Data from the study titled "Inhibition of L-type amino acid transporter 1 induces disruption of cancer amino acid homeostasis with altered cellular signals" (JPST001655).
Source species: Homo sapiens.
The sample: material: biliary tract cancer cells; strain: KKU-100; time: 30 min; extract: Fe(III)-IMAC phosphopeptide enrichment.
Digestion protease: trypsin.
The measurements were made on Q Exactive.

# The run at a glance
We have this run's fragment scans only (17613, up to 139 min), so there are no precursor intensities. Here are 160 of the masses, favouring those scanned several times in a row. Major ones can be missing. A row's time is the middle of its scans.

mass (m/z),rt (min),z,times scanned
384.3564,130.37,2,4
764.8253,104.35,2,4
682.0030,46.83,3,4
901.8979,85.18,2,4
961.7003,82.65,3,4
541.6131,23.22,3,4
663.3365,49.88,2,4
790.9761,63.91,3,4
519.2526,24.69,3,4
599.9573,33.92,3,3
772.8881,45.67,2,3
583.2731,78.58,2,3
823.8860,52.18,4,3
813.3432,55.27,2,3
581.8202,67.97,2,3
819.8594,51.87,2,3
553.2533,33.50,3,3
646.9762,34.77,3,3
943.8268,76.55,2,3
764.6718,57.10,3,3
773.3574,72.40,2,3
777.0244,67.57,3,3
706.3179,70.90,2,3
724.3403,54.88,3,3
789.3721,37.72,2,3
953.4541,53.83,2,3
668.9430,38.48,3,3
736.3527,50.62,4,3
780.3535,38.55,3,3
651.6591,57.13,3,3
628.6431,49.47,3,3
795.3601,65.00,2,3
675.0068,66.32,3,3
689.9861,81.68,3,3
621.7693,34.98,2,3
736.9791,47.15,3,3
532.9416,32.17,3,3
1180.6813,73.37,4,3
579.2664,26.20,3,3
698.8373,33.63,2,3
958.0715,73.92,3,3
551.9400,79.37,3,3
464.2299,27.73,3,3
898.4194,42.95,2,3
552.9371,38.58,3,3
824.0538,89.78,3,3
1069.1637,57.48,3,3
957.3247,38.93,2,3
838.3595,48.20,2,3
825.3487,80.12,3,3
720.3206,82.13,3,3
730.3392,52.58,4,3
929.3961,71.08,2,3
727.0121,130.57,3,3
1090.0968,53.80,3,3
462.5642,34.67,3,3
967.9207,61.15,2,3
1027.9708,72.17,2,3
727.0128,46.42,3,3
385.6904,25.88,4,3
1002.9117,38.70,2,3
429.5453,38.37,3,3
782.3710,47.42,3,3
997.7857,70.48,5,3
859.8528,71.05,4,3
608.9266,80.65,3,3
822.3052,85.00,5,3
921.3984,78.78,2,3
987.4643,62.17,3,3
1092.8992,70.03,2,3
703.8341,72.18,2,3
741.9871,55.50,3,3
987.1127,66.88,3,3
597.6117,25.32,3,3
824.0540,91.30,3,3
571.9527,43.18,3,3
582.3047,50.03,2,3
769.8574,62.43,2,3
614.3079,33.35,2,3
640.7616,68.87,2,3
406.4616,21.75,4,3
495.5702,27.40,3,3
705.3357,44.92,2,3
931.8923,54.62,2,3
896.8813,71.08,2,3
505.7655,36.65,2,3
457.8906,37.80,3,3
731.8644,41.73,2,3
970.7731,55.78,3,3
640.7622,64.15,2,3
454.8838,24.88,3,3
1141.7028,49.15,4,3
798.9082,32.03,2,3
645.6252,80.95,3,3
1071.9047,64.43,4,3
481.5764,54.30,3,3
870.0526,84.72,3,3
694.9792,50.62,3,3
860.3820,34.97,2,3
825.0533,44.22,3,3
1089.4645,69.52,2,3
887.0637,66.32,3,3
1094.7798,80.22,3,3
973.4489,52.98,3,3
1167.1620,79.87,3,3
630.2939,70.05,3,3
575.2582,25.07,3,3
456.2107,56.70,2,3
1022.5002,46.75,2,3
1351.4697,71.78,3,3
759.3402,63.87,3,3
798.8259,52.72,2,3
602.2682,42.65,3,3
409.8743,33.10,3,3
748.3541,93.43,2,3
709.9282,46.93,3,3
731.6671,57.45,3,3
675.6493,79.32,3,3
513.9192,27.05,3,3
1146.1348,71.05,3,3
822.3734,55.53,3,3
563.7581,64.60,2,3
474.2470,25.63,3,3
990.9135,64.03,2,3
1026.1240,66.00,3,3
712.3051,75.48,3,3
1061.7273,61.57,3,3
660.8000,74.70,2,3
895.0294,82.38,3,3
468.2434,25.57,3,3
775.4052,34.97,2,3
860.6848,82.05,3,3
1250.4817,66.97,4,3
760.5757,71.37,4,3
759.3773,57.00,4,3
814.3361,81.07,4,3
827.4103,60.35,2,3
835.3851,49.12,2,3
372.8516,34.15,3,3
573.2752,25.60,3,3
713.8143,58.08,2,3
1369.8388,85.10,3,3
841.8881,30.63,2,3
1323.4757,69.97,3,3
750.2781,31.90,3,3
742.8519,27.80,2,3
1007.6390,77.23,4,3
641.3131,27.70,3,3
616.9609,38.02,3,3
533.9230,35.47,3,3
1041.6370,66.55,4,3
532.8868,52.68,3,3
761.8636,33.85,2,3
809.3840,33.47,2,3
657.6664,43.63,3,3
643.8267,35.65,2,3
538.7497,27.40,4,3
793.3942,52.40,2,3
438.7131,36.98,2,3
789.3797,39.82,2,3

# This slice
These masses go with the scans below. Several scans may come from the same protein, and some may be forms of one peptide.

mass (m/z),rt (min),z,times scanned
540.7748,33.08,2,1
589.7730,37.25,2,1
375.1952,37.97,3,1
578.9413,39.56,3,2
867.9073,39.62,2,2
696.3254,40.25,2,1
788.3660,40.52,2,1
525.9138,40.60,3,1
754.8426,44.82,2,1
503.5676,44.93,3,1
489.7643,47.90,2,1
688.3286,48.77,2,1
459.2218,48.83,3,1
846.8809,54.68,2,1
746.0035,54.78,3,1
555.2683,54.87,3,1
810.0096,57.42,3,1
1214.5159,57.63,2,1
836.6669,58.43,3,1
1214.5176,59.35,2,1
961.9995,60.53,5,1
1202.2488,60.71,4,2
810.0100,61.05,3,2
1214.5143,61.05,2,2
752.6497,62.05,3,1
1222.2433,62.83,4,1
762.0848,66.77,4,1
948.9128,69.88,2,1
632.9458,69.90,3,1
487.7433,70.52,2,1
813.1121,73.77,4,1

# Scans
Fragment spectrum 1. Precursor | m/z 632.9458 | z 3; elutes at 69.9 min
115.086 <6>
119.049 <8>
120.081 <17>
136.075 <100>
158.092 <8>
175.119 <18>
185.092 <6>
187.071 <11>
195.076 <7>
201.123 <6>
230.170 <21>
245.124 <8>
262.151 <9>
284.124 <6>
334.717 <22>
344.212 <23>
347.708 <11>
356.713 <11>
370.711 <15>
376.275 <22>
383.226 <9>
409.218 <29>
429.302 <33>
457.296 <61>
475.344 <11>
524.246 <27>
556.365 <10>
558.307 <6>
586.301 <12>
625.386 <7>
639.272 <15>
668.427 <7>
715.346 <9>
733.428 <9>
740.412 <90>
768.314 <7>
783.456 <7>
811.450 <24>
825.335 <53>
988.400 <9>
Explained peaks: 175.119 is y1 | 262.151 is y2 | 409.218 is y3 | 524.246 is y4 | 639.272 is y5 | 768.314 is y6 | 825.335 is y7 | 988.400 is y8 | 344.212 is b2 | 457.296 is b3 | 556.365 is b4 | 158.092 is y1-NH3 | 245.124 is y2-NH3 | 625.386 is b5-H3PO4 | 740.412 is b6-H3PO4 | 811.450 is b7-H3PO4 | 429.302 is a3 | 187.071 is internal DA | 120.081 is immonium F | 136.075 is immonium Y | 230.170 is cleaved tag
Top candidate: (+229.16)-GGLVS(+79.97)DAYGEDDFSR
ID confidence: confident, 99%
Alternative assignments: none found

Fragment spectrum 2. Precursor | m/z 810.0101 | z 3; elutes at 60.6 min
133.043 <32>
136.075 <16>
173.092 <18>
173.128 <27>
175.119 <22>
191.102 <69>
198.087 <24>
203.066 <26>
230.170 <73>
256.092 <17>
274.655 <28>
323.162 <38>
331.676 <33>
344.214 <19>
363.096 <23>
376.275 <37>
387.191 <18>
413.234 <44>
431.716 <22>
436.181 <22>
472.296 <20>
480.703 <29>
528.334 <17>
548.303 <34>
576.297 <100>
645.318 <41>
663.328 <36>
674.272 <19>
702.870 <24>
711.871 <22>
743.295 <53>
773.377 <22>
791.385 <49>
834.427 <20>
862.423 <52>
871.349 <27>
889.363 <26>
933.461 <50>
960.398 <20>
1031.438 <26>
Explained peaks: 191.102 is y2 | 344.214 is b2 | 674.272 is b4 | 889.363 is b6 | 960.398 is b7 | 1031.438 is b8 | 173.092 is y2-H2O | 413.234 is b3-H3PO4 | 576.297 is b4-H3PO4 | 663.328 is b5-H3PO4 | 743.295 is b5-H2O | 791.385 is b6-H3PO4 | 871.349 is b6-H2O | 862.423 is b7-H3PO4 | 933.461 is b8-H3PO4 | 203.066 is internal SD | 363.096 is internal C(+57.02)SD | 133.043 is immonium C(cam) | 136.075 is immonium Y | 230.170 is cleaved tag
Top candidate: (+229.16)-GGS(+79.97)YSQAAC(+57.02)SDSAQGSDVSLTA
ID confidence: probable, 90%
Alternative assignments: none found

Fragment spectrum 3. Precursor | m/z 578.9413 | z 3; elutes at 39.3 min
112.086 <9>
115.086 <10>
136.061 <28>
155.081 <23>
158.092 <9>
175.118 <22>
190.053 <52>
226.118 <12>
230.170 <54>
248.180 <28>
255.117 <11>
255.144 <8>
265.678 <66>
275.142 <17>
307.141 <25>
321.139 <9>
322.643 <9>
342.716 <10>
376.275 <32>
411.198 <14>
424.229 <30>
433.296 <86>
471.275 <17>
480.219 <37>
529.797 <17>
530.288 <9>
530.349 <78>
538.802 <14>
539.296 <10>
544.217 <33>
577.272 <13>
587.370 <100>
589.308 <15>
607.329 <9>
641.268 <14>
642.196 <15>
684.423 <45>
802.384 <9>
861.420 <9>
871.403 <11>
Explained peaks: 376.275 is y1 | 433.296 is y2 | 530.349 is y3 | 265.678 is y3(2+) | 587.370 is y4 | 684.423 is y5 | 342.716 is y5(2+) | 190.053 is b1 | 642.196 is b4 | 538.802 is y9-NH3(2+) | 411.198 is b3-CH4SO | 544.217 is b4-H3PO4 | 641.268 is b5-H3PO4 | 321.139 is b5-H3PO4(2+) | 155.081 is internal PG | 226.118 is internal PQ | 112.086 is immonium R-NH3 | 230.170 is cleaved tag
Top candidate: (+42.01)-M(+15.99)ERS(+79.97)PPQSPGPGK(+229.16)
ID confidence: confident, 99%
Alternative assignments: none found

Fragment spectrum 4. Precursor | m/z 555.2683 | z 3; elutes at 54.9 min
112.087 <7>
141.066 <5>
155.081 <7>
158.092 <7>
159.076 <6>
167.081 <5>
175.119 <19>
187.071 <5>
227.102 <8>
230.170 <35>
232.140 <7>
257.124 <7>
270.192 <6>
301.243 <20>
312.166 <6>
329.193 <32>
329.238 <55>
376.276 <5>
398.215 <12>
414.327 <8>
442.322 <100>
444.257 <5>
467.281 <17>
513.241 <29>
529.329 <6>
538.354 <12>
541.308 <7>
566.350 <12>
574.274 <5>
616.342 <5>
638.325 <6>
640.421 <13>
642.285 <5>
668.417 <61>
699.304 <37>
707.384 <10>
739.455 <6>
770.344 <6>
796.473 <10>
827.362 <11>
Explained peaks: 175.119 is y1 | 232.140 is y2 | 329.193 is y3 | 329.238 is b1 | 442.322 is b2 | 668.417 is b4 | 739.455 is b5 | 796.473 is b6 | 158.092 is y1-NH3 | 312.166 is y3-NH3 | 398.215 is y4-H3PO4 | 513.241 is y5-H3PO4 | 257.124 is y5-H3PO4(2+) | 642.285 is y6-H3PO4 | 699.304 is y7-H3PO4 | 770.344 is y8-H3PO4 | 827.362 is y9-H3PO4 | 301.243 is a1 | 414.327 is a2 | 640.421 is a4 | 155.081 is internal PG | 159.076 is internal GE-CO | 187.071 is internal GE | 227.102 is internal PE | 112.087 is immonium R-NH3 | 230.170 is cleaved tag
Top candidate: (+229.16)-VLPEAGAGEDS(+79.97)PGR
ID confidence: confident, 99%
Alternative assignments: none found

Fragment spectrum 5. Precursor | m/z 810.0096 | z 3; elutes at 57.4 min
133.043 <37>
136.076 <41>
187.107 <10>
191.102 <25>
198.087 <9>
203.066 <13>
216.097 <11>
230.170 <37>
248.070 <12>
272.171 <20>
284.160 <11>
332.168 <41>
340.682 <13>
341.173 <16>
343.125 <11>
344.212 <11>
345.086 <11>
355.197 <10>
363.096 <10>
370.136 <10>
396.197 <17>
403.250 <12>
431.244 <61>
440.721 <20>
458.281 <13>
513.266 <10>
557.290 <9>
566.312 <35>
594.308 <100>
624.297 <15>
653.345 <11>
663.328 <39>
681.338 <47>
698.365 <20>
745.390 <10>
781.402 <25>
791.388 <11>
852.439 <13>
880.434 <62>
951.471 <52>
Explained peaks: 191.102 is y2 | 344.212 is b2 | 431.244 is b3 | 594.308 is b4 | 681.338 is b5 | 880.434 is b7 | 951.471 is b8 | 663.328 is b5-H2O | 791.388 is b6-H2O | 403.250 is a3 | 566.312 is a4 | 653.345 is a5 | 852.439 is a7 | 198.087 is internal SQ-H2O | 203.066 is internal SD | 216.097 is internal SQ | 248.070 is internal C(+57.02)S | 345.086 is internal C(+57.02)SD-H2O | 363.096 is internal C(+57.02)SD | 133.043 is immonium C(cam) | 136.076 is immonium Y | 230.170 is cleaved tag
Top candidate: (+229.16)-GGSYSQAAC(+57.02)SDSAQGSDVS(+79.97)LTA
ID confidence: unlikely, 35%
Alternative assignments: (+229.16)-GGSYSQAAC(+57.02)SDSAQGS(+79.97)DVSLTA, unlikely, 20%; (+229.16)-GGSYSQAAC(+57.02)SDS(+79.97)AQGSDVSLTA, unlikely, 20%; (+229.16)-GGSYSQAAC(+57.02)S(+79.97)DSAQGSDVSLTA, unlikely, 15%
Same sequence; the site is what is uncertain.

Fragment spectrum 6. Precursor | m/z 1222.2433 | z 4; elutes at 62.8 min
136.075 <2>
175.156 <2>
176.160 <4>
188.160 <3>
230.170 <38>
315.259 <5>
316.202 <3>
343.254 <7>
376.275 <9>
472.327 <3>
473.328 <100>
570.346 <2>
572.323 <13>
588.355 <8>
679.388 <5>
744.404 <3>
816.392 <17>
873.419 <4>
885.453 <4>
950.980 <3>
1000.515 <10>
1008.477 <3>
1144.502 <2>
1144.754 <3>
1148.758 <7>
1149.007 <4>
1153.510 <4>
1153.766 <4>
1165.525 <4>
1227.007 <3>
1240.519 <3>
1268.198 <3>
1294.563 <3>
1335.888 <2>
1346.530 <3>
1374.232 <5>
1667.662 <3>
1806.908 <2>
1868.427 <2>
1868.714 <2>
Explained peaks: 376.275 is y1 | 473.328 is y2 | 588.355 is y3 | 1000.515 is y7 | 679.388 is y8(2+) | 343.254 is b1 | 572.323 is b4 | 816.392 is b6 | 873.419 is b7 | 1165.525 is b9 | 1294.563 is b10 | 1667.662 is b13 | 570.346 is y3-H2O | 885.453 is y6-H2O | 950.980 is y13-H3PO4(2+) | 315.259 is a1 | 136.075 is immonium Y | 230.170 is cleaved tag
Top candidate: (+229.16)-LGGDEDGYEEEEDENS(+79.97)RQS(+79.97)EDDDS(+79.97)ETEK(+229.16)PEADDPK(+229.16)
ID confidence: possible, 50%
Alternative assignments: (+229.16)-LGGDEDGYEEEEDENS(+79.97)RQS(+79.97)EDDDSET(+79.97)EK(+229.16)PEADDPK(+229.16), unlikely, 20%; anything else, unlikely, 30%
Same sequence; the site is what is uncertain.

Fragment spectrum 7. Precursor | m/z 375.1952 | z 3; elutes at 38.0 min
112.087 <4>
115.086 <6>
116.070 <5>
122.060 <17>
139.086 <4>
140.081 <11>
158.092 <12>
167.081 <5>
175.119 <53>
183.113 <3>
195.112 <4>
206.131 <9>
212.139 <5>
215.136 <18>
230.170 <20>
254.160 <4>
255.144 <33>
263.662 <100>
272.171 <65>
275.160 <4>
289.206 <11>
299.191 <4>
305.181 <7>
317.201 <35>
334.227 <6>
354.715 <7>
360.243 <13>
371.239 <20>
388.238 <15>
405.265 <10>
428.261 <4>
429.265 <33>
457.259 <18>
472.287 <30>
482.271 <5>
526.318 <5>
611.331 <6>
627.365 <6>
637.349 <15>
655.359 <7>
Explained peaks: 175.119 is y1 | 272.171 is y2 | 371.239 is y3 | 472.287 is y4 | 317.201 is b1 | 388.238 is b2 | 158.092 is y1-NH3 | 254.160 is y2-H2O | 255.144 is y2-NH3 | 457.259 is b3-H3PO4 | 655.359 is b5-H3PO4 | 289.206 is a1 | 360.243 is a2 | 112.087 is immonium R-NH3 | 230.170 is cleaved tag
Top candidate: (+229.16)-SAS(+79.97)PTVPR
ID confidence: confident, 98%
Alternative assignments: none found

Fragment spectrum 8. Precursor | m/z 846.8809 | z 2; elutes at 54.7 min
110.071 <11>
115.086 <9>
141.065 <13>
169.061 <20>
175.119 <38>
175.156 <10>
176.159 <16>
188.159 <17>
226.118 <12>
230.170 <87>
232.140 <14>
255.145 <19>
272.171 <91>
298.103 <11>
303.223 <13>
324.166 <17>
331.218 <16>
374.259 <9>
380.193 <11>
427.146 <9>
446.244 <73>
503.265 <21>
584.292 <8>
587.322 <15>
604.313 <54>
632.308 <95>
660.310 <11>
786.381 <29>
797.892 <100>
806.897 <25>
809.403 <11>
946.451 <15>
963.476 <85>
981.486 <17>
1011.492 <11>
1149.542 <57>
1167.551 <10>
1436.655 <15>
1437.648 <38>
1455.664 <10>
Explained peaks: 175.119 is y1 | 272.171 is y2 | 331.218 is b1 | 446.244 is b2 | 503.265 is b3 | 632.308 is b4 | 786.381 is b6 | 1011.492 is b8 | 255.145 is y2-NH3 | 584.292 is y5-H3PO4 | 809.403 is y7-H3PO4 | 963.476 is y9-H3PO4 | 1149.542 is y11-H3PO4 | 303.223 is a1 | 604.313 is a4 | 797.892 is precursor-H3PO4(2+) | 226.118 is internal PQ | 380.193 is internal PGPQ | 230.170 is cleaved tag
Top candidate: (+229.16)-TDGEPGPQGWS(+79.97)PR
ID confidence: confident, 99%
Alternative assignments: none found

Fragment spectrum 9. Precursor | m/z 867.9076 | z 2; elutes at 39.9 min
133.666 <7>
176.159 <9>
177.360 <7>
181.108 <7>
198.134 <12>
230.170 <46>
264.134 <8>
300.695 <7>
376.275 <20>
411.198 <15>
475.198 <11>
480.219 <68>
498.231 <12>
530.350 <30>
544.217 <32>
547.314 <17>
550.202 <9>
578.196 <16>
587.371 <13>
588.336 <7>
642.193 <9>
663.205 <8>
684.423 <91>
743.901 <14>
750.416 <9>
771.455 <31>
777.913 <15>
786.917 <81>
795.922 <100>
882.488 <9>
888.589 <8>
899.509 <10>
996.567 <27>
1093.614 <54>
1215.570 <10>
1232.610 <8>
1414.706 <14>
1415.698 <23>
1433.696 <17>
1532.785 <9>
The same neutral mass as scan 3, at another charge. The peaks in common include scan 3's b4, y1, y3, y4 and y5.
Explained peaks: 376.275 is y1 | 530.350 is y3 | 587.371 is y4 | 684.423 is y5 | 771.455 is y6 | 899.509 is y7 | 996.567 is y8 | 1093.614 is y9 | 547.314 is y9(2+) | 475.198 is b3 | 642.193 is b4 | 882.488 is y7-NH3 | 411.198 is b3-CH4SO | 544.217 is b4-H3PO4 | 578.196 is b4-CH4SO | 550.202 is internal ERS(+79.97)P | 230.170 is cleaved tag
Top candidate: (+42.01)-M(+15.99)ERS(+79.97)PPQSPGPGK(+229.16)
ID confidence: confident, 99%
Alternative assignments: none found

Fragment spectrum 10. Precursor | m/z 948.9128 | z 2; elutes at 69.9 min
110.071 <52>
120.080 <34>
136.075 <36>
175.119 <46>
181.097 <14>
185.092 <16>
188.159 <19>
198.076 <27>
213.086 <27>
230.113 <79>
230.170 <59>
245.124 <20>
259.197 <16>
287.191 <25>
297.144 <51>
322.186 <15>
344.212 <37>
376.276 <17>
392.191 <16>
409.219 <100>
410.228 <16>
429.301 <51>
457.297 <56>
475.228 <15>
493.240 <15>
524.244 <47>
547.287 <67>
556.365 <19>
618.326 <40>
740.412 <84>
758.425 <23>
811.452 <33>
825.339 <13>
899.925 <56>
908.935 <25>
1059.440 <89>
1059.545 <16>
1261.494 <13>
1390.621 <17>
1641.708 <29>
The same neutral mass as scan 1, at another charge and at about the same time. The peaks in common include that scan's b2, b3, b4, y1, y3, y4 and y7.
Explained peaks: 175.119 is y1 | 409.219 is y3 | 524.244 is y4 | 825.339 is y7 | 1059.440 is y9 | 287.191 is b1 | 344.212 is b2 | 457.297 is b3 | 556.365 is b4 | 245.124 is y2-NH3 | 392.191 is y3-NH3 | 740.412 is b6-H3PO4 | 811.452 is b7-H3PO4 | 1390.621 is b12-H3PO4 | 259.197 is a1 | 429.301 is a3 | 899.925 is precursor-H3PO4(2+) | 120.080 is immonium F | 136.075 is immonium Y | 230.170 is cleaved tag
Top candidate: (+229.16)-GGLVS(+79.97)DAYGEDDFSR
ID confidence: confident, 99%
Alternative assignments: none found

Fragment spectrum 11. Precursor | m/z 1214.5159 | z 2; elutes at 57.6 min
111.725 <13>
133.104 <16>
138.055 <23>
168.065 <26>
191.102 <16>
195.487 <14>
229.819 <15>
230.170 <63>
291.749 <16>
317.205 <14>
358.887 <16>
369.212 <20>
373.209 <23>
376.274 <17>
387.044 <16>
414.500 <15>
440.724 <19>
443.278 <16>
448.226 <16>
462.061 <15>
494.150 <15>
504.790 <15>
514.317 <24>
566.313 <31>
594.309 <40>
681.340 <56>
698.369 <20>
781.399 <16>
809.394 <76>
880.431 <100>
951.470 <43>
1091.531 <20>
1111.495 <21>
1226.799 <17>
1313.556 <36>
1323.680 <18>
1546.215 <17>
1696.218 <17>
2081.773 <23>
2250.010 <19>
Explained peaks: 191.102 is y2 | 594.309 is b4 | 681.340 is b5 | 809.394 is b6 | 880.431 is b7 | 951.470 is b8 | 1111.495 is b9 | 1313.556 is b11 | 373.209 is y4-H3PO4 | 566.313 is a4 | 781.399 is a6 | 230.170 is cleaved tag
Top candidate: (+229.16)-GGSYSQAAC(+57.02)SDSAQGSDVS(+79.97)LTA
ID confidence: likely, 65%
Alternative assignments: (+229.16)-GGSYSQAAC(+57.02)SDSAQGS(+79.97)DVSLTA, unlikely, 20%; (+229.16)-GGSYSQAAC(+57.02)SDS(+79.97)AQGSDVSLTA, unlikely, 5%
Same sequence; the site is what is uncertain.

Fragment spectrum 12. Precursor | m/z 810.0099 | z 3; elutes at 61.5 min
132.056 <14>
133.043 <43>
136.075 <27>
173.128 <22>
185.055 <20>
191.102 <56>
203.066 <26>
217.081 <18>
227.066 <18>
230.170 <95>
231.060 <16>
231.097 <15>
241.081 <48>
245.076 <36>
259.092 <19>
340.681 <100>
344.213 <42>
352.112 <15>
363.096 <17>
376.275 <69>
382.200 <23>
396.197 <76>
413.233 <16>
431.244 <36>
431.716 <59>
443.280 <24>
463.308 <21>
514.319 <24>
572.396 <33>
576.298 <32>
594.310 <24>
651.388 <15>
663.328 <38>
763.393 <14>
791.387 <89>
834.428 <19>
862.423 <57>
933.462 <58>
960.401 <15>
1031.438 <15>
The same precursor as scan 2. A modification may sit on another residue here, which would move the fragments between the two sites. Recurring here: scan 2's b2, b7, b8 and y2.
Explained peaks: 191.102 is y2 | 344.213 is b2 | 431.244 is b3 | 594.310 is b4 | 960.401 is b7 | 1031.438 is b8 | 413.233 is b3-H2O | 576.298 is b4-H2O | 663.328 is b5-H3PO4 | 791.387 is b6-H3PO4 | 862.423 is b7-H3PO4 | 933.462 is b8-H3PO4 | 363.096 is internal C(+57.02)SD | 133.043 is immonium C(cam) | 136.075 is immonium Y | 230.170 is cleaved tag
Top candidate: (+229.16)-GGSYS(+79.97)QAAC(+57.02)SDSAQGSDVSLTA
ID confidence: probable, 90%
Alternative assignments: none found

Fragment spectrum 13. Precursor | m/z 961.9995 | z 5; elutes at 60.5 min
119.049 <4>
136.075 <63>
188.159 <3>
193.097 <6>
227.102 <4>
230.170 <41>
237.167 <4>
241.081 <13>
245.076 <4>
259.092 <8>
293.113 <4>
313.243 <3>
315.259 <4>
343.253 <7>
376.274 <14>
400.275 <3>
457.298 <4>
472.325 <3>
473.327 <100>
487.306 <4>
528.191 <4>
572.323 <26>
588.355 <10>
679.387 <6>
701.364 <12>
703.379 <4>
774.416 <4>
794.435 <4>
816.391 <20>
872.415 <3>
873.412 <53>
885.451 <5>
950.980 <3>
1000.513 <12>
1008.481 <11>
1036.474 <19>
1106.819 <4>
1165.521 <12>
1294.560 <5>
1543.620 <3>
Explained peaks: 376.274 is y1 | 473.327 is y2 | 237.167 is y2(2+) | 588.355 is y3 | 703.379 is y4 | 774.416 is y5 | 1000.513 is y7 | 679.387 is y8(2+) | 794.435 is y10(2+) | 343.253 is b1 | 400.275 is b2 | 457.298 is b3 | 572.323 is b4 | 701.364 is b5 | 816.391 is b6 | 873.412 is b7 | 1036.474 is b8 | 1165.521 is b9 | 1294.560 is b10 | 885.451 is y6-H2O | 950.980 is y13-H3PO4(2+) | 315.259 is a1 | 1008.481 is a8 | 227.102 is internal PE | 241.081 is internal EE-H2O | 245.076 is internal DE | 259.092 is internal EE | 293.113 is internal YE | 487.306 is internal EK(+229.16) | 528.191 is internal PEADD | 136.075 is immonium Y | 230.170 is cleaved tag
Top candidate: (+229.16)-LGGDEDGYEEEEDENS(+79.97)RQSEDDDS(+79.97)ETEK(+229.16)PEADDPK(+229.16)
ID confidence: possible, 45%
Alternative assignments: (+229.16)-LGGDEDGYEEEEDENSRQS(+79.97)EDDDS(+79.97)ETEK(+229.16)PEADDPK(+229.16), possible, 40%; (+229.16)-LGGDEDGYEEEEDENS(+79.97)RQS(+79.97)EDDDSETEK(+229.16)PEADDPK(+229.16), unlikely, 5%
Same sequence; the site is what is uncertain.

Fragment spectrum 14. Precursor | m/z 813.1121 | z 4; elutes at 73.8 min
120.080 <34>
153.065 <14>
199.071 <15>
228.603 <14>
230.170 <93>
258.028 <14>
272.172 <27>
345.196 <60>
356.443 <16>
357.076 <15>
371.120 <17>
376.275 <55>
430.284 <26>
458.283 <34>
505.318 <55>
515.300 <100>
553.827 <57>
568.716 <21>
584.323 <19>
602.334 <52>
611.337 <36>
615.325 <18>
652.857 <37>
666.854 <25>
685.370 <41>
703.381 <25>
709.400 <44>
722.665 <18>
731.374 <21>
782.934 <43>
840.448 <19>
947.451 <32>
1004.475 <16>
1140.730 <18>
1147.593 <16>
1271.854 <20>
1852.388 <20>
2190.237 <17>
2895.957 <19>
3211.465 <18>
Explained peaks: 376.275 is y1 | 505.318 is y2 | 553.827 is y5(2+) | 611.337 is y6(2+) | 345.196 is b1 | 458.283 is b2 | 515.300 is b3 | 602.334 is b4 | 703.381 is b5 | 947.451 is b7 | 1004.475 is b8 | 731.374 is y4-H2O | 652.857 is y7-H3PO4(2+) | 709.400 is y8-H3PO4(2+) | 782.934 is y9-H3PO4(2+) | 840.448 is y10-H3PO4(2+) | 584.323 is b4-H2O | 685.370 is b5-H2O | 430.284 is a2 | 120.080 is immonium F | 230.170 is cleaved tag
Top candidate: (+229.16)-DLGSTEDGDGT(+79.97)DDFLT(+79.97)DK(+229.16)EDEK(+229.16)
ID confidence: confident, 99%
Alternative assignments: none found

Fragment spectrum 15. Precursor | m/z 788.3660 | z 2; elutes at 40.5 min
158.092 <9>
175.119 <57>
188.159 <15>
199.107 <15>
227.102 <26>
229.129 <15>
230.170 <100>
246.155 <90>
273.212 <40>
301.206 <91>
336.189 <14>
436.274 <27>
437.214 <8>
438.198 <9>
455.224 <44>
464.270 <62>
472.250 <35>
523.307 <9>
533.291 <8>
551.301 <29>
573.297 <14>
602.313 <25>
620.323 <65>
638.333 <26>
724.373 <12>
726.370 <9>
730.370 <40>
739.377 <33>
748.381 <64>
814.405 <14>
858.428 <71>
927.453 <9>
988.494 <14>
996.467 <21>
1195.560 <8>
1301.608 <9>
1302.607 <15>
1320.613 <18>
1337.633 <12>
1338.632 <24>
Explained peaks: 175.119 is y1 | 246.155 is y2 | 472.250 is y4 | 573.297 is y5 | 858.428 is y8 | 301.206 is b1 | 464.270 is b2 | 551.301 is b3 | 158.092 is y1-NH3 | 229.129 is y2-NH3 | 455.224 is y4-NH3 | 927.453 is y9-H3PO4 | 533.291 is b3-H2O | 620.323 is b4-H3PO4 | 273.212 is a1 | 436.274 is a2 | 523.307 is a3 | 739.377 is precursor-H3PO4(2+) | 199.107 is internal TP | 227.102 is internal PE | 230.170 is cleaved tag
Top candidate: (+229.16)-AYSS(+79.97)PSTTPEAR
ID confidence: probable, 90%
Alternative assignments: (+229.16)-AYSSPS(+79.97)TTPEAR, unlikely, 5%
Same sequence; the site is what is uncertain.

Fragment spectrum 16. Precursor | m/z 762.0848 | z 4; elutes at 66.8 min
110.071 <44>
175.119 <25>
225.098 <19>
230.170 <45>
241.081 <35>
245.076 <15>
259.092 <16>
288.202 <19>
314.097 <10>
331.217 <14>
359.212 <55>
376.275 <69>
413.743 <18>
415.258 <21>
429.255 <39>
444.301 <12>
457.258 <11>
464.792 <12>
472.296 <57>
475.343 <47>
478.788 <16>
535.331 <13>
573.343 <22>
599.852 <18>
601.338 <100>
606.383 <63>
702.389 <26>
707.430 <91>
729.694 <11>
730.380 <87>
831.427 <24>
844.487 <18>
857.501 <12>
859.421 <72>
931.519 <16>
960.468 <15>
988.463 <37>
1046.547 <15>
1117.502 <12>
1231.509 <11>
Explained peaks: 376.275 is y1 | 475.343 is y2 | 606.383 is y3 | 707.430 is y4 | 844.487 is y5 | 931.519 is y6 | 1046.547 is y7 | 359.212 is b1 | 472.296 is b2 | 601.338 is b3 | 730.380 is b4 | 859.421 is b5 | 988.463 is b6 | 1117.502 is b7 | 413.743 is y5-H2O(2+) | 457.258 is y6-H2O(2+) | 331.217 is a1 | 444.301 is a2 | 573.343 is a3 | 702.389 is a4 | 831.427 is a5 | 960.468 is a6 | 225.098 is internal SH | 241.081 is internal EE-H2O | 245.076 is internal DE | 259.092 is internal EE | 110.071 is immonium H | 230.170 is cleaved tag
Top candidate: (+229.16)-ELEEEEENS(+79.97)DEDELDSHTMVK(+229.16)
ID confidence: confident, 98%
Alternative assignments: none found

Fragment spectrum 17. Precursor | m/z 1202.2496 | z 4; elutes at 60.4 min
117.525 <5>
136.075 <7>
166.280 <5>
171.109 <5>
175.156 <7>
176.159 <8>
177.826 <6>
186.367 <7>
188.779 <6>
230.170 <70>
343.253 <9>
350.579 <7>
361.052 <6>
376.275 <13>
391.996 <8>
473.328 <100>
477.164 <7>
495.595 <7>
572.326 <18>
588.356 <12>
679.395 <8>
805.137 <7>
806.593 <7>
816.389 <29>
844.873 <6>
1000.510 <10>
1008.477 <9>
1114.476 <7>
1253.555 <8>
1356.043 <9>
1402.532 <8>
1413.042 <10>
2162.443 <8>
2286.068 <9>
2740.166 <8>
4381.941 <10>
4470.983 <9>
Explained peaks: 376.275 is y1 | 473.328 is y2 | 588.356 is y3 | 1000.510 is y7 | 679.395 is y8(2+) | 343.253 is b1 | 572.326 is b4 | 816.389 is b6 | 1008.477 is y14-H3PO4(2+) | 1413.042 is b23-H3PO4(2+) | 136.075 is immonium Y | 230.170 is cleaved tag
Top candidate: (+229.16)-LGGDEDGYEEEEDENS(+79.97)RQSEDDDS(+79.97)ETEK(+229.16)PEADDPK(+229.16)
ID confidence: unlikely, 20%
Alternative assignments: (+229.16)-LGGDEDGYEEEEDENSRQS(+79.97)EDDDS(+79.97)ETEK(+229.16)PEADDPK(+229.16), unlikely, 20%; (+229.16)-LGGDEDGYEEEEDENS(+79.97)RQSEDDDSET(+79.97)EK(+229.16)PEADDPK(+229.16), unlikely, 10%; (+229.16)-LGGDEDGYEEEEDENSRQS(+79.97)EDDDSET(+79.97)EK(+229.16)PEADDPK(+229.16), unlikely, 10%; anything else, possible, 40%
Same sequence; the site is what is uncertain.

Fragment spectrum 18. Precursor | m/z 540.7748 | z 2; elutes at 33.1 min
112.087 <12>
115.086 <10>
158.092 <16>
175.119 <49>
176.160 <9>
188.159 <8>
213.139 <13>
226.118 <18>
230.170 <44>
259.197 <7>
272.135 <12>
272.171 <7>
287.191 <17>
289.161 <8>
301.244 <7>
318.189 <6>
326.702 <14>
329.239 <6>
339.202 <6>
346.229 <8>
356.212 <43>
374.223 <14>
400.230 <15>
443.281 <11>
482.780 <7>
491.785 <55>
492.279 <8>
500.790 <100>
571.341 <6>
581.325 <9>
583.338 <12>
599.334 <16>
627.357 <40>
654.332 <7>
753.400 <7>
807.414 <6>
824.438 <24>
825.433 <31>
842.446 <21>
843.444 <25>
Explained peaks: 175.119 is y1 | 289.161 is y2 | 627.357 is y5 | 287.191 is b1 | 158.092 is y1-NH3 | 272.135 is y2-NH3 | 356.212 is b2-H3PO4 | 581.325 is b4-H3PO4 | 259.197 is a1 | 491.785 is precursor-H3PO4(2+) | 339.202 is internal PQI | 112.087 is immonium R-NH3 | 230.170 is cleaved tag
Top candidate: (+229.16)-GS(+79.97)PQINR
ID confidence: confident, 99%
Alternative assignments: none found

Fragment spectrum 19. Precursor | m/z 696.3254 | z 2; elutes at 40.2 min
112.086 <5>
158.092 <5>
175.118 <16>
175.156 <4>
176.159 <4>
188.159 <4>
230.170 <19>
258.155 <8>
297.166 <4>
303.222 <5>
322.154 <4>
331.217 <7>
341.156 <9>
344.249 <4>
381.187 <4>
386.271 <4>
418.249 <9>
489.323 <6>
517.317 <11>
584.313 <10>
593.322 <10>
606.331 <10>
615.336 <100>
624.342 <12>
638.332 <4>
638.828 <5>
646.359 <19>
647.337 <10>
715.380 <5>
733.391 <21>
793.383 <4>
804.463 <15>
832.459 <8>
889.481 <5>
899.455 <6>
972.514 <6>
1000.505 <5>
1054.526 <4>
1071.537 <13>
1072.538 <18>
Explained peaks: 175.118 is y1 | 322.154 is y2 | 331.217 is b1 | 418.249 is b2 | 517.317 is b3 | 646.359 is b4 | 733.391 is b5 | 832.459 is b6 | 889.481 is b7 | 158.092 is y1-NH3 | 258.155 is y2-CH4SO | 715.380 is b5-H2O | 972.514 is b8-H3PO4 | 303.222 is a1 | 489.323 is a3 | 804.463 is a6 | 647.337 is precursor-H3PO4(2+) | 112.086 is immonium R-NH3 | 230.170 is cleaved tag
Top candidate: (+229.16)-TSVESVGT(+79.97)M(+15.99)R
ID confidence: confident, 99%
Alternative assignments: none found

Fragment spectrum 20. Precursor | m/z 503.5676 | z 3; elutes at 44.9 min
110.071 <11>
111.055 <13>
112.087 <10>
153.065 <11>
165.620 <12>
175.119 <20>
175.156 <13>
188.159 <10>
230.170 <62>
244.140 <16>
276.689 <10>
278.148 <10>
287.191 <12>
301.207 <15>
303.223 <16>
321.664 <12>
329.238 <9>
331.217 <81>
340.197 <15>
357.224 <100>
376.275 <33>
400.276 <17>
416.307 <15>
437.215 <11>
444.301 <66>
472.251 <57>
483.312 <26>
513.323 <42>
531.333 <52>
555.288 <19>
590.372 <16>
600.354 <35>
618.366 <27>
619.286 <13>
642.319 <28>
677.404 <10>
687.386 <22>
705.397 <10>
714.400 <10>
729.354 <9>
Explained peaks: 175.119 is y1 | 331.217 is b1 | 444.301 is b2 | 531.333 is b3 | 618.366 is b4 | 705.397 is b5 | 244.140 is y2-H3PO4 | 357.224 is y3-H3PO4 | 472.251 is y4-H3PO4 | 619.286 is y5-H3PO4 | 513.323 is b3-H2O | 600.354 is b4-H2O | 687.386 is b5-H2O | 303.223 is a1 | 416.307 is a2 | 590.372 is a4 | 677.404 is a5 | 112.087 is immonium R-NH3 | 230.170 is cleaved tag
Top candidate: (+229.16)-TLSSSSM(+15.99)DLS(+79.97)R
ID confidence: confident, 99%
Alternative assignments: none found

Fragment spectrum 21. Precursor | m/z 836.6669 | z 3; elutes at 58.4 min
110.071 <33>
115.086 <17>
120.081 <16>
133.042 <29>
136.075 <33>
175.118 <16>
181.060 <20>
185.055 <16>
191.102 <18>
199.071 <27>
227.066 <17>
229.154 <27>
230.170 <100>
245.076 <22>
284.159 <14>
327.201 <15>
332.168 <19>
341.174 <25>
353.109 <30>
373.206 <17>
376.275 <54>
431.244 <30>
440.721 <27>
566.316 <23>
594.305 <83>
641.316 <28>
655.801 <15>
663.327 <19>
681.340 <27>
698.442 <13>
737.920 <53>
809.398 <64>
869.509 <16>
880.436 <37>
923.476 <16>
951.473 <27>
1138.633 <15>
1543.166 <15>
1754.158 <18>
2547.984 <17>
Explained peaks: 191.102 is y2 | 431.244 is b3 | 594.305 is b4 | 681.340 is b5 | 809.398 is b6 | 880.436 is b7 | 951.473 is b8 | 373.206 is y4-H3PO4 | 663.327 is b5-H2O | 566.316 is a4 | 923.476 is a8 | 133.042 is immonium C(cam) | 136.075 is immonium Y | 230.170 is cleaved tag
Top candidate: (+229.16)-GGSYSQAAC(+57.02)S(+79.97)DSAQGSDVS(+79.97)LTA
ID confidence: unlikely, 25%
Alternative assignments: (+229.16)-GGSYSQAAC(+57.02)SDS(+79.97)AQGSDVS(+79.97)LTA, unlikely, 25%; (+229.16)-GGSYSQAAC(+57.02)SDSAQGS(+79.97)DVS(+79.97)LTA, unlikely, 20%; (+229.16)-GGSYSQAAC(+57.02)S(+79.97)DSAQGS(+79.97)DVSLTA, unlikely, 5%; anything else, unlikely, 25%
Same sequence; the site is what is uncertain.

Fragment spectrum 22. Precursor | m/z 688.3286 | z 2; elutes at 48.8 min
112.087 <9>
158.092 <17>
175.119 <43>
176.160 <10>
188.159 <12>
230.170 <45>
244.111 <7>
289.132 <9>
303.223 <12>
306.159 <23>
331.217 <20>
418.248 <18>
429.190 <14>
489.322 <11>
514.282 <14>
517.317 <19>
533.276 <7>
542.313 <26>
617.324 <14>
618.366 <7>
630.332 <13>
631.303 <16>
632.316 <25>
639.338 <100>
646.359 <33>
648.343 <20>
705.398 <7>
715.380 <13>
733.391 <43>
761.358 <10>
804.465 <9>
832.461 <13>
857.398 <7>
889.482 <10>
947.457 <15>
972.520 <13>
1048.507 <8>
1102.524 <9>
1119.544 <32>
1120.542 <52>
Relative to scan 19, this peptide measures about 15.99 Da lighter. Recurring here: that scan's b1, b2, b3, b4, b5, b6, b7 and y1. Shifted by that mass: scan 19's y2 to 306.159.
Explained peaks: 175.119 is y1 | 306.159 is y2 | 331.217 is b1 | 418.248 is b2 | 517.317 is b3 | 646.359 is b4 | 733.391 is b5 | 832.461 is b6 | 889.482 is b7 | 158.092 is y1-NH3 | 289.132 is y2-NH3 | 632.316 is y6-H3PO4 | 761.358 is y7-H3PO4 | 947.457 is y9-H3PO4 | 715.380 is b5-H2O | 972.520 is b8-H3PO4 | 303.223 is a1 | 489.322 is a3 | 618.366 is a4 | 705.398 is a5 | 804.465 is a6 | 639.338 is precursor-H3PO4(2+) | 112.087 is immonium R-NH3 | 230.170 is cleaved tag
Top candidate: (+229.16)-TSVESVGT(+79.97)MR
ID confidence: confident, 99%
Alternative assignments: none found

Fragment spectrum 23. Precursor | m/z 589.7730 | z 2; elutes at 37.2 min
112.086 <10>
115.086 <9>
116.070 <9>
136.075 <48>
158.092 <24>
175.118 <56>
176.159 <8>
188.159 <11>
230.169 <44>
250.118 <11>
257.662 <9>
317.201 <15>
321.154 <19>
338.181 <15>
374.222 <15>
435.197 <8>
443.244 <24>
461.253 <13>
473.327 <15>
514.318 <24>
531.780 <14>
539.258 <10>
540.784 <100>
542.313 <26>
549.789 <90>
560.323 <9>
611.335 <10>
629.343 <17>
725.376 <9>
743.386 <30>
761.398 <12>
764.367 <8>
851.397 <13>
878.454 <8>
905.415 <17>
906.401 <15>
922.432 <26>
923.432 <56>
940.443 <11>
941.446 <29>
Explained peaks: 175.118 is y1 | 338.181 is y2 | 317.201 is b1 | 374.222 is b2 | 461.253 is b3 | 560.323 is b4 | 158.092 is y1-NH3 | 321.154 is y2-NH3 | 435.197 is y3-NH3 | 764.367 is y7-H3PO4 | 443.244 is b3-H2O | 542.313 is b4-H2O | 629.343 is b5-H3PO4 | 743.386 is b6-H3PO4 | 540.784 is precursor-H3PO4(2+) | 112.086 is immonium R-NH3 | 136.075 is immonium Y | 230.169 is cleaved tag
Top candidate: (+229.16)-SGSVS(+79.97)NYR
ID confidence: likely, 80%
Alternative assignments: (+229.16)-SGS(+79.97)VSNYR, unlikely, 20%
Same sequence; the site is what is uncertain.

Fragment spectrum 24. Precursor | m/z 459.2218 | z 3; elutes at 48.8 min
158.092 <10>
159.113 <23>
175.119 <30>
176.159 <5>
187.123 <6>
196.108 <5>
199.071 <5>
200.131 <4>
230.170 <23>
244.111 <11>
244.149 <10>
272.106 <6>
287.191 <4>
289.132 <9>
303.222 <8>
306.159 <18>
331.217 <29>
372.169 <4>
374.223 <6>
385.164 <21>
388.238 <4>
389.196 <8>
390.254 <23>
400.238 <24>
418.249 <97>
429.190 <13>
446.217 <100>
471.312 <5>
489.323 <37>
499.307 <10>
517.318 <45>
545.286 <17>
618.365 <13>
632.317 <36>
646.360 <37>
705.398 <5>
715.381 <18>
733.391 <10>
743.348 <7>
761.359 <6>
Same neutral mass as scan 22, in a different charge state and at about the same time. Shared peaks include scan 22's b1, b2, b3, b4, b5, y1 and y2.
Explained peaks: 175.119 is y1 | 306.159 is y2 | 331.217 is b1 | 418.249 is b2 | 517.318 is b3 | 646.360 is b4 | 733.391 is b5 | 158.092 is y1-NH3 | 289.132 is y2-NH3 | 389.196 is y3-H3PO4 | 446.217 is y4-H3PO4 | 545.286 is y5-H3PO4 | 632.317 is y6-H3PO4 | 761.359 is y7-H3PO4 | 400.238 is b2-H2O | 499.307 is b3-H2O | 715.381 is b5-H2O | 303.222 is a1 | 390.254 is a2 | 489.323 is a3 | 618.365 is a4 | 705.398 is a5 | 230.170 is cleaved tag
Top candidate: (+229.16)-TSVESVGT(+79.97)MR
ID confidence: confident, 99%
Alternative assignments: none found

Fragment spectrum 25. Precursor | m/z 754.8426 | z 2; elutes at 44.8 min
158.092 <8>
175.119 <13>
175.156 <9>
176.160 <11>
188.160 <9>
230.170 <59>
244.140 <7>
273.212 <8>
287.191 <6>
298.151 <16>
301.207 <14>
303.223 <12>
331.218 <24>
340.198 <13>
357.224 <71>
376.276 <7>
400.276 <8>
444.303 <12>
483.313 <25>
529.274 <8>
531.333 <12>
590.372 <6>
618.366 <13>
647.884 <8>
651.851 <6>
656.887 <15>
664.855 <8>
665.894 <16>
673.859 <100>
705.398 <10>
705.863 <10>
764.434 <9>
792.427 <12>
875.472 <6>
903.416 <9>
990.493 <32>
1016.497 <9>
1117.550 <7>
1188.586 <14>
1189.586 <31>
The same neutral mass as scan 20, in a different charge state and at about the same time. The peaks in common include that scan's b1, b2, b3, b4, b5 and y1.
Explained peaks: 175.119 is y1 | 331.218 is b1 | 444.303 is b2 | 531.333 is b3 | 618.366 is b4 | 705.398 is b5 | 792.427 is b6 | 158.092 is y1-NH3 | 244.140 is y2-H3PO4 | 357.224 is y3-H3PO4 | 875.472 is b7-CH4SO | 990.493 is b8-CH4SO | 303.223 is a1 | 590.372 is a4 | 764.434 is a6 | 705.863 is precursor-H3PO4(2+) | 230.170 is cleaved tag
Top candidate: (+229.16)-TLSSSSM(+15.99)DLS(+79.97)R
ID confidence: probable, 90%
Alternative assignments: none found

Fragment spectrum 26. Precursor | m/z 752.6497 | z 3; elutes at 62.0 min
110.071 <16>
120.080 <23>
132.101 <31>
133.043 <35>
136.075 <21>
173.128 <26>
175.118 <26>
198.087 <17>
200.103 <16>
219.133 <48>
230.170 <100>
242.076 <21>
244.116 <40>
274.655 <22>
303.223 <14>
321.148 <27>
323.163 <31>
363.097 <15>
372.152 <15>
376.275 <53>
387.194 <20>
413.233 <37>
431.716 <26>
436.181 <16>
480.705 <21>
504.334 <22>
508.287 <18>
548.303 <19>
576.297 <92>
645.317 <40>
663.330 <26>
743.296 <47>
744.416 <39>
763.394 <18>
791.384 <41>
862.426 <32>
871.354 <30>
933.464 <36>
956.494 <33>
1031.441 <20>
Explained peaks: 132.101 is y1 | 219.133 is y2 | 1031.441 is b8 | 413.233 is b3-H3PO4 | 576.297 is b4-H3PO4 | 663.330 is b5-H3PO4 | 743.296 is b5-H2O | 791.384 is b6-H3PO4 | 871.354 is b6-H2O | 862.426 is b7-H3PO4 | 933.464 is b8-H3PO4 | 363.097 is internal C(+57.02)SD | 133.043 is immonium C(cam) | 136.075 is immonium Y | 230.170 is cleaved tag
Top candidate: (+229.16)-GGS(+79.97)YSQAAC(+57.02)SDSAQGSDVSL
ID confidence: probable, 90%
Alternative assignments: none found

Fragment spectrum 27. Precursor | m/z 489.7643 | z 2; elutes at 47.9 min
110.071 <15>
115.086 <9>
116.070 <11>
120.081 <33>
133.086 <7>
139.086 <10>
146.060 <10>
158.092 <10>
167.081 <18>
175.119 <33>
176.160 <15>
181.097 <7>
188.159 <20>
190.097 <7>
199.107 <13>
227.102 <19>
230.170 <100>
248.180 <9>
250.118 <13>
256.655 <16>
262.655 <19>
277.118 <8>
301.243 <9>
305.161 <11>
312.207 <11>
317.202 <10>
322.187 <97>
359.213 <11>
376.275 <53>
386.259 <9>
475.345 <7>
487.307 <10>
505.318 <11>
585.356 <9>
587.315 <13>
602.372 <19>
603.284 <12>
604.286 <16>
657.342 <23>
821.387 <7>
Explained peaks: 175.119 is y1 | 322.187 is y2 | 317.202 is b1 | 657.342 is b5 | 158.092 is y1-NH3 | 305.161 is y2-NH3 | 386.259 is a2 | 120.081 is immonium F | 230.170 is cleaved tag
Top candidate: (+229.16)-SPGEGFR
ID confidence: probable, 90%
Alternative assignments: none found

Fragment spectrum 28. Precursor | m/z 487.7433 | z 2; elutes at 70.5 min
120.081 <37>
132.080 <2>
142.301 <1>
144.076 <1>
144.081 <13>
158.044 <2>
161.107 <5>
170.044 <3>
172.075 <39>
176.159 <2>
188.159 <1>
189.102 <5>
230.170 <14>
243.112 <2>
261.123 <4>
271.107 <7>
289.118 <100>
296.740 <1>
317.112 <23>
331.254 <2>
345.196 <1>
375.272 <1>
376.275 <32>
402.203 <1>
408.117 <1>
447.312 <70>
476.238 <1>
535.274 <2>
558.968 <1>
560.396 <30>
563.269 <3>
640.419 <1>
Explained peaks: -
Top candidate: unknown

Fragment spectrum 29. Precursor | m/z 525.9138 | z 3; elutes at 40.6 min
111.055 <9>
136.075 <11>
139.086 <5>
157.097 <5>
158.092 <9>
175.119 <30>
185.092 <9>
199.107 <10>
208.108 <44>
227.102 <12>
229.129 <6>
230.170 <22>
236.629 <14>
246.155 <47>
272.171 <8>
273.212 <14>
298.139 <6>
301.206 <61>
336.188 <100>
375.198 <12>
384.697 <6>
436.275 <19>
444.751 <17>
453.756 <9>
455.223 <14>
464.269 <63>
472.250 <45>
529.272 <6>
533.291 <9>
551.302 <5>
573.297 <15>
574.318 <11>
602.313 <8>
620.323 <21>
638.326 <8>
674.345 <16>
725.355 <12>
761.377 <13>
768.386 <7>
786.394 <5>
Same neutral mass as scan 15, at another charge and at about the same time. The peaks in common include that scan's b1, b2, b3, y1, y2, y4 and y5.
Explained peaks: 175.119 is y1 | 246.155 is y2 | 375.198 is y3 | 472.250 is y4 | 236.629 is y4(2+) | 573.297 is y5 | 674.345 is y6 | 761.377 is y7 | 301.206 is b1 | 464.269 is b2 | 551.302 is b3 | 158.092 is y1-NH3 | 229.129 is y2-NH3 | 455.223 is y4-NH3 | 533.291 is b3-H2O | 620.323 is b4-H3PO4 | 273.212 is a1 | 436.275 is a2 | 157.097 is internal PS-CO | 185.092 is internal PS | 199.107 is internal TP | 227.102 is internal PE | 298.139 is internal PEA | 136.075 is immonium Y | 230.170 is cleaved tag
Top candidate: (+229.16)-AYSS(+79.97)PSTTPEAR
ID confidence: probable, 90%
Alternative assignments: none found

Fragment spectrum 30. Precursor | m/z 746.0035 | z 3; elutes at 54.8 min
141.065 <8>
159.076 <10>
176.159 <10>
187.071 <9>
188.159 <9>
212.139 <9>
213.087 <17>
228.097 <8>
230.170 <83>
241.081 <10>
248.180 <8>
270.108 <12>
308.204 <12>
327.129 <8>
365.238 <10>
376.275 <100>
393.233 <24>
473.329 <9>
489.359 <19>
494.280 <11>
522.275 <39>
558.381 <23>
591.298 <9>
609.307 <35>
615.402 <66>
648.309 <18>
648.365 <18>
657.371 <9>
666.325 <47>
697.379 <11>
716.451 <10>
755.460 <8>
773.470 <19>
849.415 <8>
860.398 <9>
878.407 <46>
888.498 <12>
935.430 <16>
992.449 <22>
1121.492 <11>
Explained peaks: 376.275 is y1 | 489.359 is y2 | 393.233 is b1 | 522.275 is b2 | 609.307 is b3 | 666.325 is b4 | 878.407 is b6 | 935.430 is b7 | 992.449 is b8 | 1121.492 is b9 | 558.381 is y3-H3PO4 | 615.402 is y4-H3PO4 | 308.204 is y4-H3PO4(2+) | 716.451 is y5-H3PO4 | 773.470 is y6-H3PO4 | 888.498 is y7-H3PO4 | 591.298 is b3-H2O | 860.398 is b6-H2O | 365.238 is a1 | 494.280 is a2 | 141.065 is internal GT-H2O | 159.076 is internal GT | 187.071 is internal GE | 213.087 is internal PD | 270.108 is internal GPD | 327.129 is internal GPDG | 230.170 is cleaved tag
Top candidate: (+229.16)-YESGPDGGEEDGTGS(+79.97)LK(+229.16)
ID confidence: confident, 99%
Alternative assignments: none found

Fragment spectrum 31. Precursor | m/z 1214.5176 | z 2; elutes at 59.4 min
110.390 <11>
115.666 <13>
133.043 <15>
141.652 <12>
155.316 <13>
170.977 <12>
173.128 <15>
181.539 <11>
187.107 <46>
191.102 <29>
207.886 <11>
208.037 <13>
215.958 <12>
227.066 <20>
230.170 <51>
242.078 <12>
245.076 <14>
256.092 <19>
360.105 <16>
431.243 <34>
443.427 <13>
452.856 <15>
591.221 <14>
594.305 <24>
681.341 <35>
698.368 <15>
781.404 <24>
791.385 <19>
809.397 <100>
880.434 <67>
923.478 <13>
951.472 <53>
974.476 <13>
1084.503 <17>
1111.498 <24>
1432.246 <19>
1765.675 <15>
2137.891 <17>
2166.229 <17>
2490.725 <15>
Explained peaks: 191.102 is y2 | 431.243 is b3 | 594.305 is b4 | 681.341 is b5 | 809.397 is b6 | 880.434 is b7 | 951.472 is b8 | 1111.498 is b9 | 791.385 is b6-H2O | 781.404 is a6 | 923.478 is a8 | 187.107 is internal VS | 133.043 is immonium C(cam) | 230.170 is cleaved tag
Top candidate: (+229.16)-GGSYSQAAC(+57.02)SDSAQGS(+79.97)DVSLTA
ID confidence: unlikely, 30%
Alternative assignments: (+229.16)-GGSYSQAAC(+57.02)SDS(+79.97)AQGSDVSLTA, unlikely, 25%; (+229.16)-GGSYSQAAC(+57.02)SDSAQGSDVS(+79.97)LTA, unlikely, 20%; (+229.16)-GGSYSQAAC(+57.02)S(+79.97)DSAQGSDVSLTA, unlikely, 15%
Same sequence; the site is what is uncertain.

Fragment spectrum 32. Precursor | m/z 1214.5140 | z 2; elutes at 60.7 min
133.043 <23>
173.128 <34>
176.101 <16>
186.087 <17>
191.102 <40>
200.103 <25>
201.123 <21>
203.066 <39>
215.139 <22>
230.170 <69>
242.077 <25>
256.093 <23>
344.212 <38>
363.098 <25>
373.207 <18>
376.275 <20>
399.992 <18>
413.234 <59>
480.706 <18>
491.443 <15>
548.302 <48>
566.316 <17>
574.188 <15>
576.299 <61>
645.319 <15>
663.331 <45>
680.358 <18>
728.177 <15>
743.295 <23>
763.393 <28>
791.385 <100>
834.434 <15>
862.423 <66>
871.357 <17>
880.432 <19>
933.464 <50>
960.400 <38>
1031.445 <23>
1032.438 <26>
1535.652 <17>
Same neutral mass as scan 2, at another charge and at about the same time. The peaks in common include scan 2's b2, b7, b8 and y2.
Explained peaks: 191.102 is y2 | 344.212 is b2 | 960.400 is b7 | 1031.445 is b8 | 373.207 is y4-H2O | 413.234 is b3-H3PO4 | 576.299 is b4-H3PO4 | 663.331 is b5-H3PO4 | 743.295 is b5-H2O | 791.385 is b6-H3PO4 | 871.357 is b6-H2O | 862.423 is b7-H3PO4 | 933.464 is b8-H3PO4 | 173.128 is internal SL-CO | 186.087 is internal QG | 200.103 is internal QA | 201.123 is internal SL | 203.066 is internal SD | 215.139 is internal LT | 363.098 is internal C(+57.02)SD | 133.043 is immonium C(cam) | 230.170 is cleaved tag
Top candidate: (+229.16)-GGS(+79.97)YSQAAC(+57.02)SDSAQGSDVSLTA
ID confidence: probable, 90%
Alternative assignments: none found

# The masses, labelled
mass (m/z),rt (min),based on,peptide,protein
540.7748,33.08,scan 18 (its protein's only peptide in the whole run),(+229.16)-GS(+79.97)PQINR,TMCC1 (rests on one peptide)
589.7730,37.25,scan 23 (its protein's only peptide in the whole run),(+229.16)-SGSVS(+79.97)NYR (site uncertain),PRKAA1 (rests on one peptide)
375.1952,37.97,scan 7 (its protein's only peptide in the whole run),(+229.16)-SAS(+79.97)PTVPR,EVPL (rests on one peptide)
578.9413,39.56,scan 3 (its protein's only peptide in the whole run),(+42.01)-M(+15.99)ERS(+79.97)PPQSPGPGK(+229.16),TXNRD3 (rests on one peptide)
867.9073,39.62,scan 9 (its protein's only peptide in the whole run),(+42.01)-M(+15.99)ERS(+79.97)PPQSPGPGK(+229.16),TXNRD3 (rests on one peptide)
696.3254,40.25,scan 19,(+229.16)-TSVESVGT(+79.97)M(+15.99)R,STK3
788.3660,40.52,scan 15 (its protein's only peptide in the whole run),(+229.16)-AYSS(+79.97)PSTTPEAR (site uncertain),SAMD4A (rests on one peptide)
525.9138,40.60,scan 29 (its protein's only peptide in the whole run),(+229.16)-AYSS(+79.97)PSTTPEAR,SAMD4A (rests on one peptide)
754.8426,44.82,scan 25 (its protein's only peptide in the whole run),(+229.16)-TLSSSSM(+15.99)DLS(+79.97)R,KLC2 (rests on one peptide)
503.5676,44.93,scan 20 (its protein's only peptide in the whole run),(+229.16)-TLSSSSM(+15.99)DLS(+79.97)R,KLC2 (rests on one peptide)
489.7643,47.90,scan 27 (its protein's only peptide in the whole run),(+229.16)-SPGEGFR,RIPK4 (rests on one peptide)
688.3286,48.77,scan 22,(+229.16)-TSVESVGT(+79.97)MR,STK3
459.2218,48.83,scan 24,(+229.16)-TSVESVGT(+79.97)MR,STK3
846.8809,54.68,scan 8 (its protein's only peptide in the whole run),(+229.16)-TDGEPGPQGWS(+79.97)PR,DCTPP1 (rests on one peptide)
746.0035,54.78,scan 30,(+229.16)-YESGPDGGEEDGTGS(+79.97)LK(+229.16),KLC1
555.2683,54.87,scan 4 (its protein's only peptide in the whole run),(+229.16)-VLPEAGAGEDS(+79.97)PGR,THAP3 (rests on one peptide)
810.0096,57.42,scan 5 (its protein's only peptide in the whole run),(+229.16)-GGSYSQAAC(+57.02)SDSAQGSDVS(+79.97)LTA (site uncertain),HLA-B (rests on one peptide)
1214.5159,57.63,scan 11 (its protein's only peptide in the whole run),(+229.16)-GGSYSQAAC(+57.02)SDSAQGSDVS(+79.97)LTA (site uncertain),HLA-B (rests on one peptide)
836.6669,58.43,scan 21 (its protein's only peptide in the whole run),(+229.16)-GGSYSQAAC(+57.02)S(+79.97)DSAQGSDVS(+79.97)LTA (only a guess),"HLA-B, if the peptide is right (rests on one peptide)"
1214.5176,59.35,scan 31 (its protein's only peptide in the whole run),(+229.16)-GGSYSQAAC(+57.02)SDSAQGS(+79.97)DVSLTA (site uncertain),HLA-B (rests on one peptide)
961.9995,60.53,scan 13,(+229.16)-LGGDEDGYEEEEDENS(+79.97)RQSEDDDS(+79.97)ETEK(+229.16)PEADDPK(+229.16) (site uncertain),SAP30BP
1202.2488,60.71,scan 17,(+229.16)-LGGDEDGYEEEEDENS(+79.97)RQSEDDDS(+79.97)ETEK(+229.16)PEADDPK(+229.16) (only a guess),"SAP30BP, if the peptide is right"
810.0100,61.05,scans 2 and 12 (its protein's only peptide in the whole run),(+229.16)-GGS(+79.97)YSQAAC(+57.02)SDSAQGSDVSLTA,HLA-B (rests on one peptide)
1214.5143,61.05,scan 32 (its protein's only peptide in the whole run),(+229.16)-GGS(+79.97)YSQAAC(+57.02)SDSAQGSDVSLTA,HLA-B (rests on one peptide)
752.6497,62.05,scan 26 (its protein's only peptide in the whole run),(+229.16)-GGS(+79.97)YSQAAC(+57.02)SDSAQGSDVSL,HLA-B (rests on one peptide)
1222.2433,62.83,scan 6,(+229.16)-LGGDEDGYEEEEDENS(+79.97)RQS(+79.97)EDDDS(+79.97)ETEK(+229.16)PEADDPK(+229.16) (uncertain),"SAP30BP, if the peptide is right"
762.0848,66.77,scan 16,(+229.16)-ELEEEEENS(+79.97)DEDELDSHTMVK(+229.16),STK3
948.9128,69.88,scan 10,(+229.16)-GGLVS(+79.97)DAYGEDDFSR,SAP30BP
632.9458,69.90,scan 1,(+229.16)-GGLVS(+79.97)DAYGEDDFSR,SAP30BP
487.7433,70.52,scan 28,no label,-
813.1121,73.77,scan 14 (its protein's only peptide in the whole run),(+229.16)-DLGSTEDGDGT(+79.97)DDFLT(+79.97)DK(+229.16)EDEK(+229.16),SURF2 (rests on one peptide)

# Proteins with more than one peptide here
- Scans 1, 10 and 13: 2 peptides of SAP30-binding protein (SAP30BP, Q9UHR5). These scans cover residues 39-88 of its 308 residues. Scans 6 and 17 may belong here too.
- Scans 2, 5, 11, 12, 26, 31 and 32: 2 peptides of HLA class I histocompatibility antigen, B alpha chain (HLA-B, P01889). These scans cover residues 341-362 of its 362 residues. Scan 21 may belong here too.
- Scans 16, 19, 22 and 24: 2 peptides of Serine/threonine-protein kinase 3 (STK3, Q13188). These scans cover residues 308-338 of its 491 residues.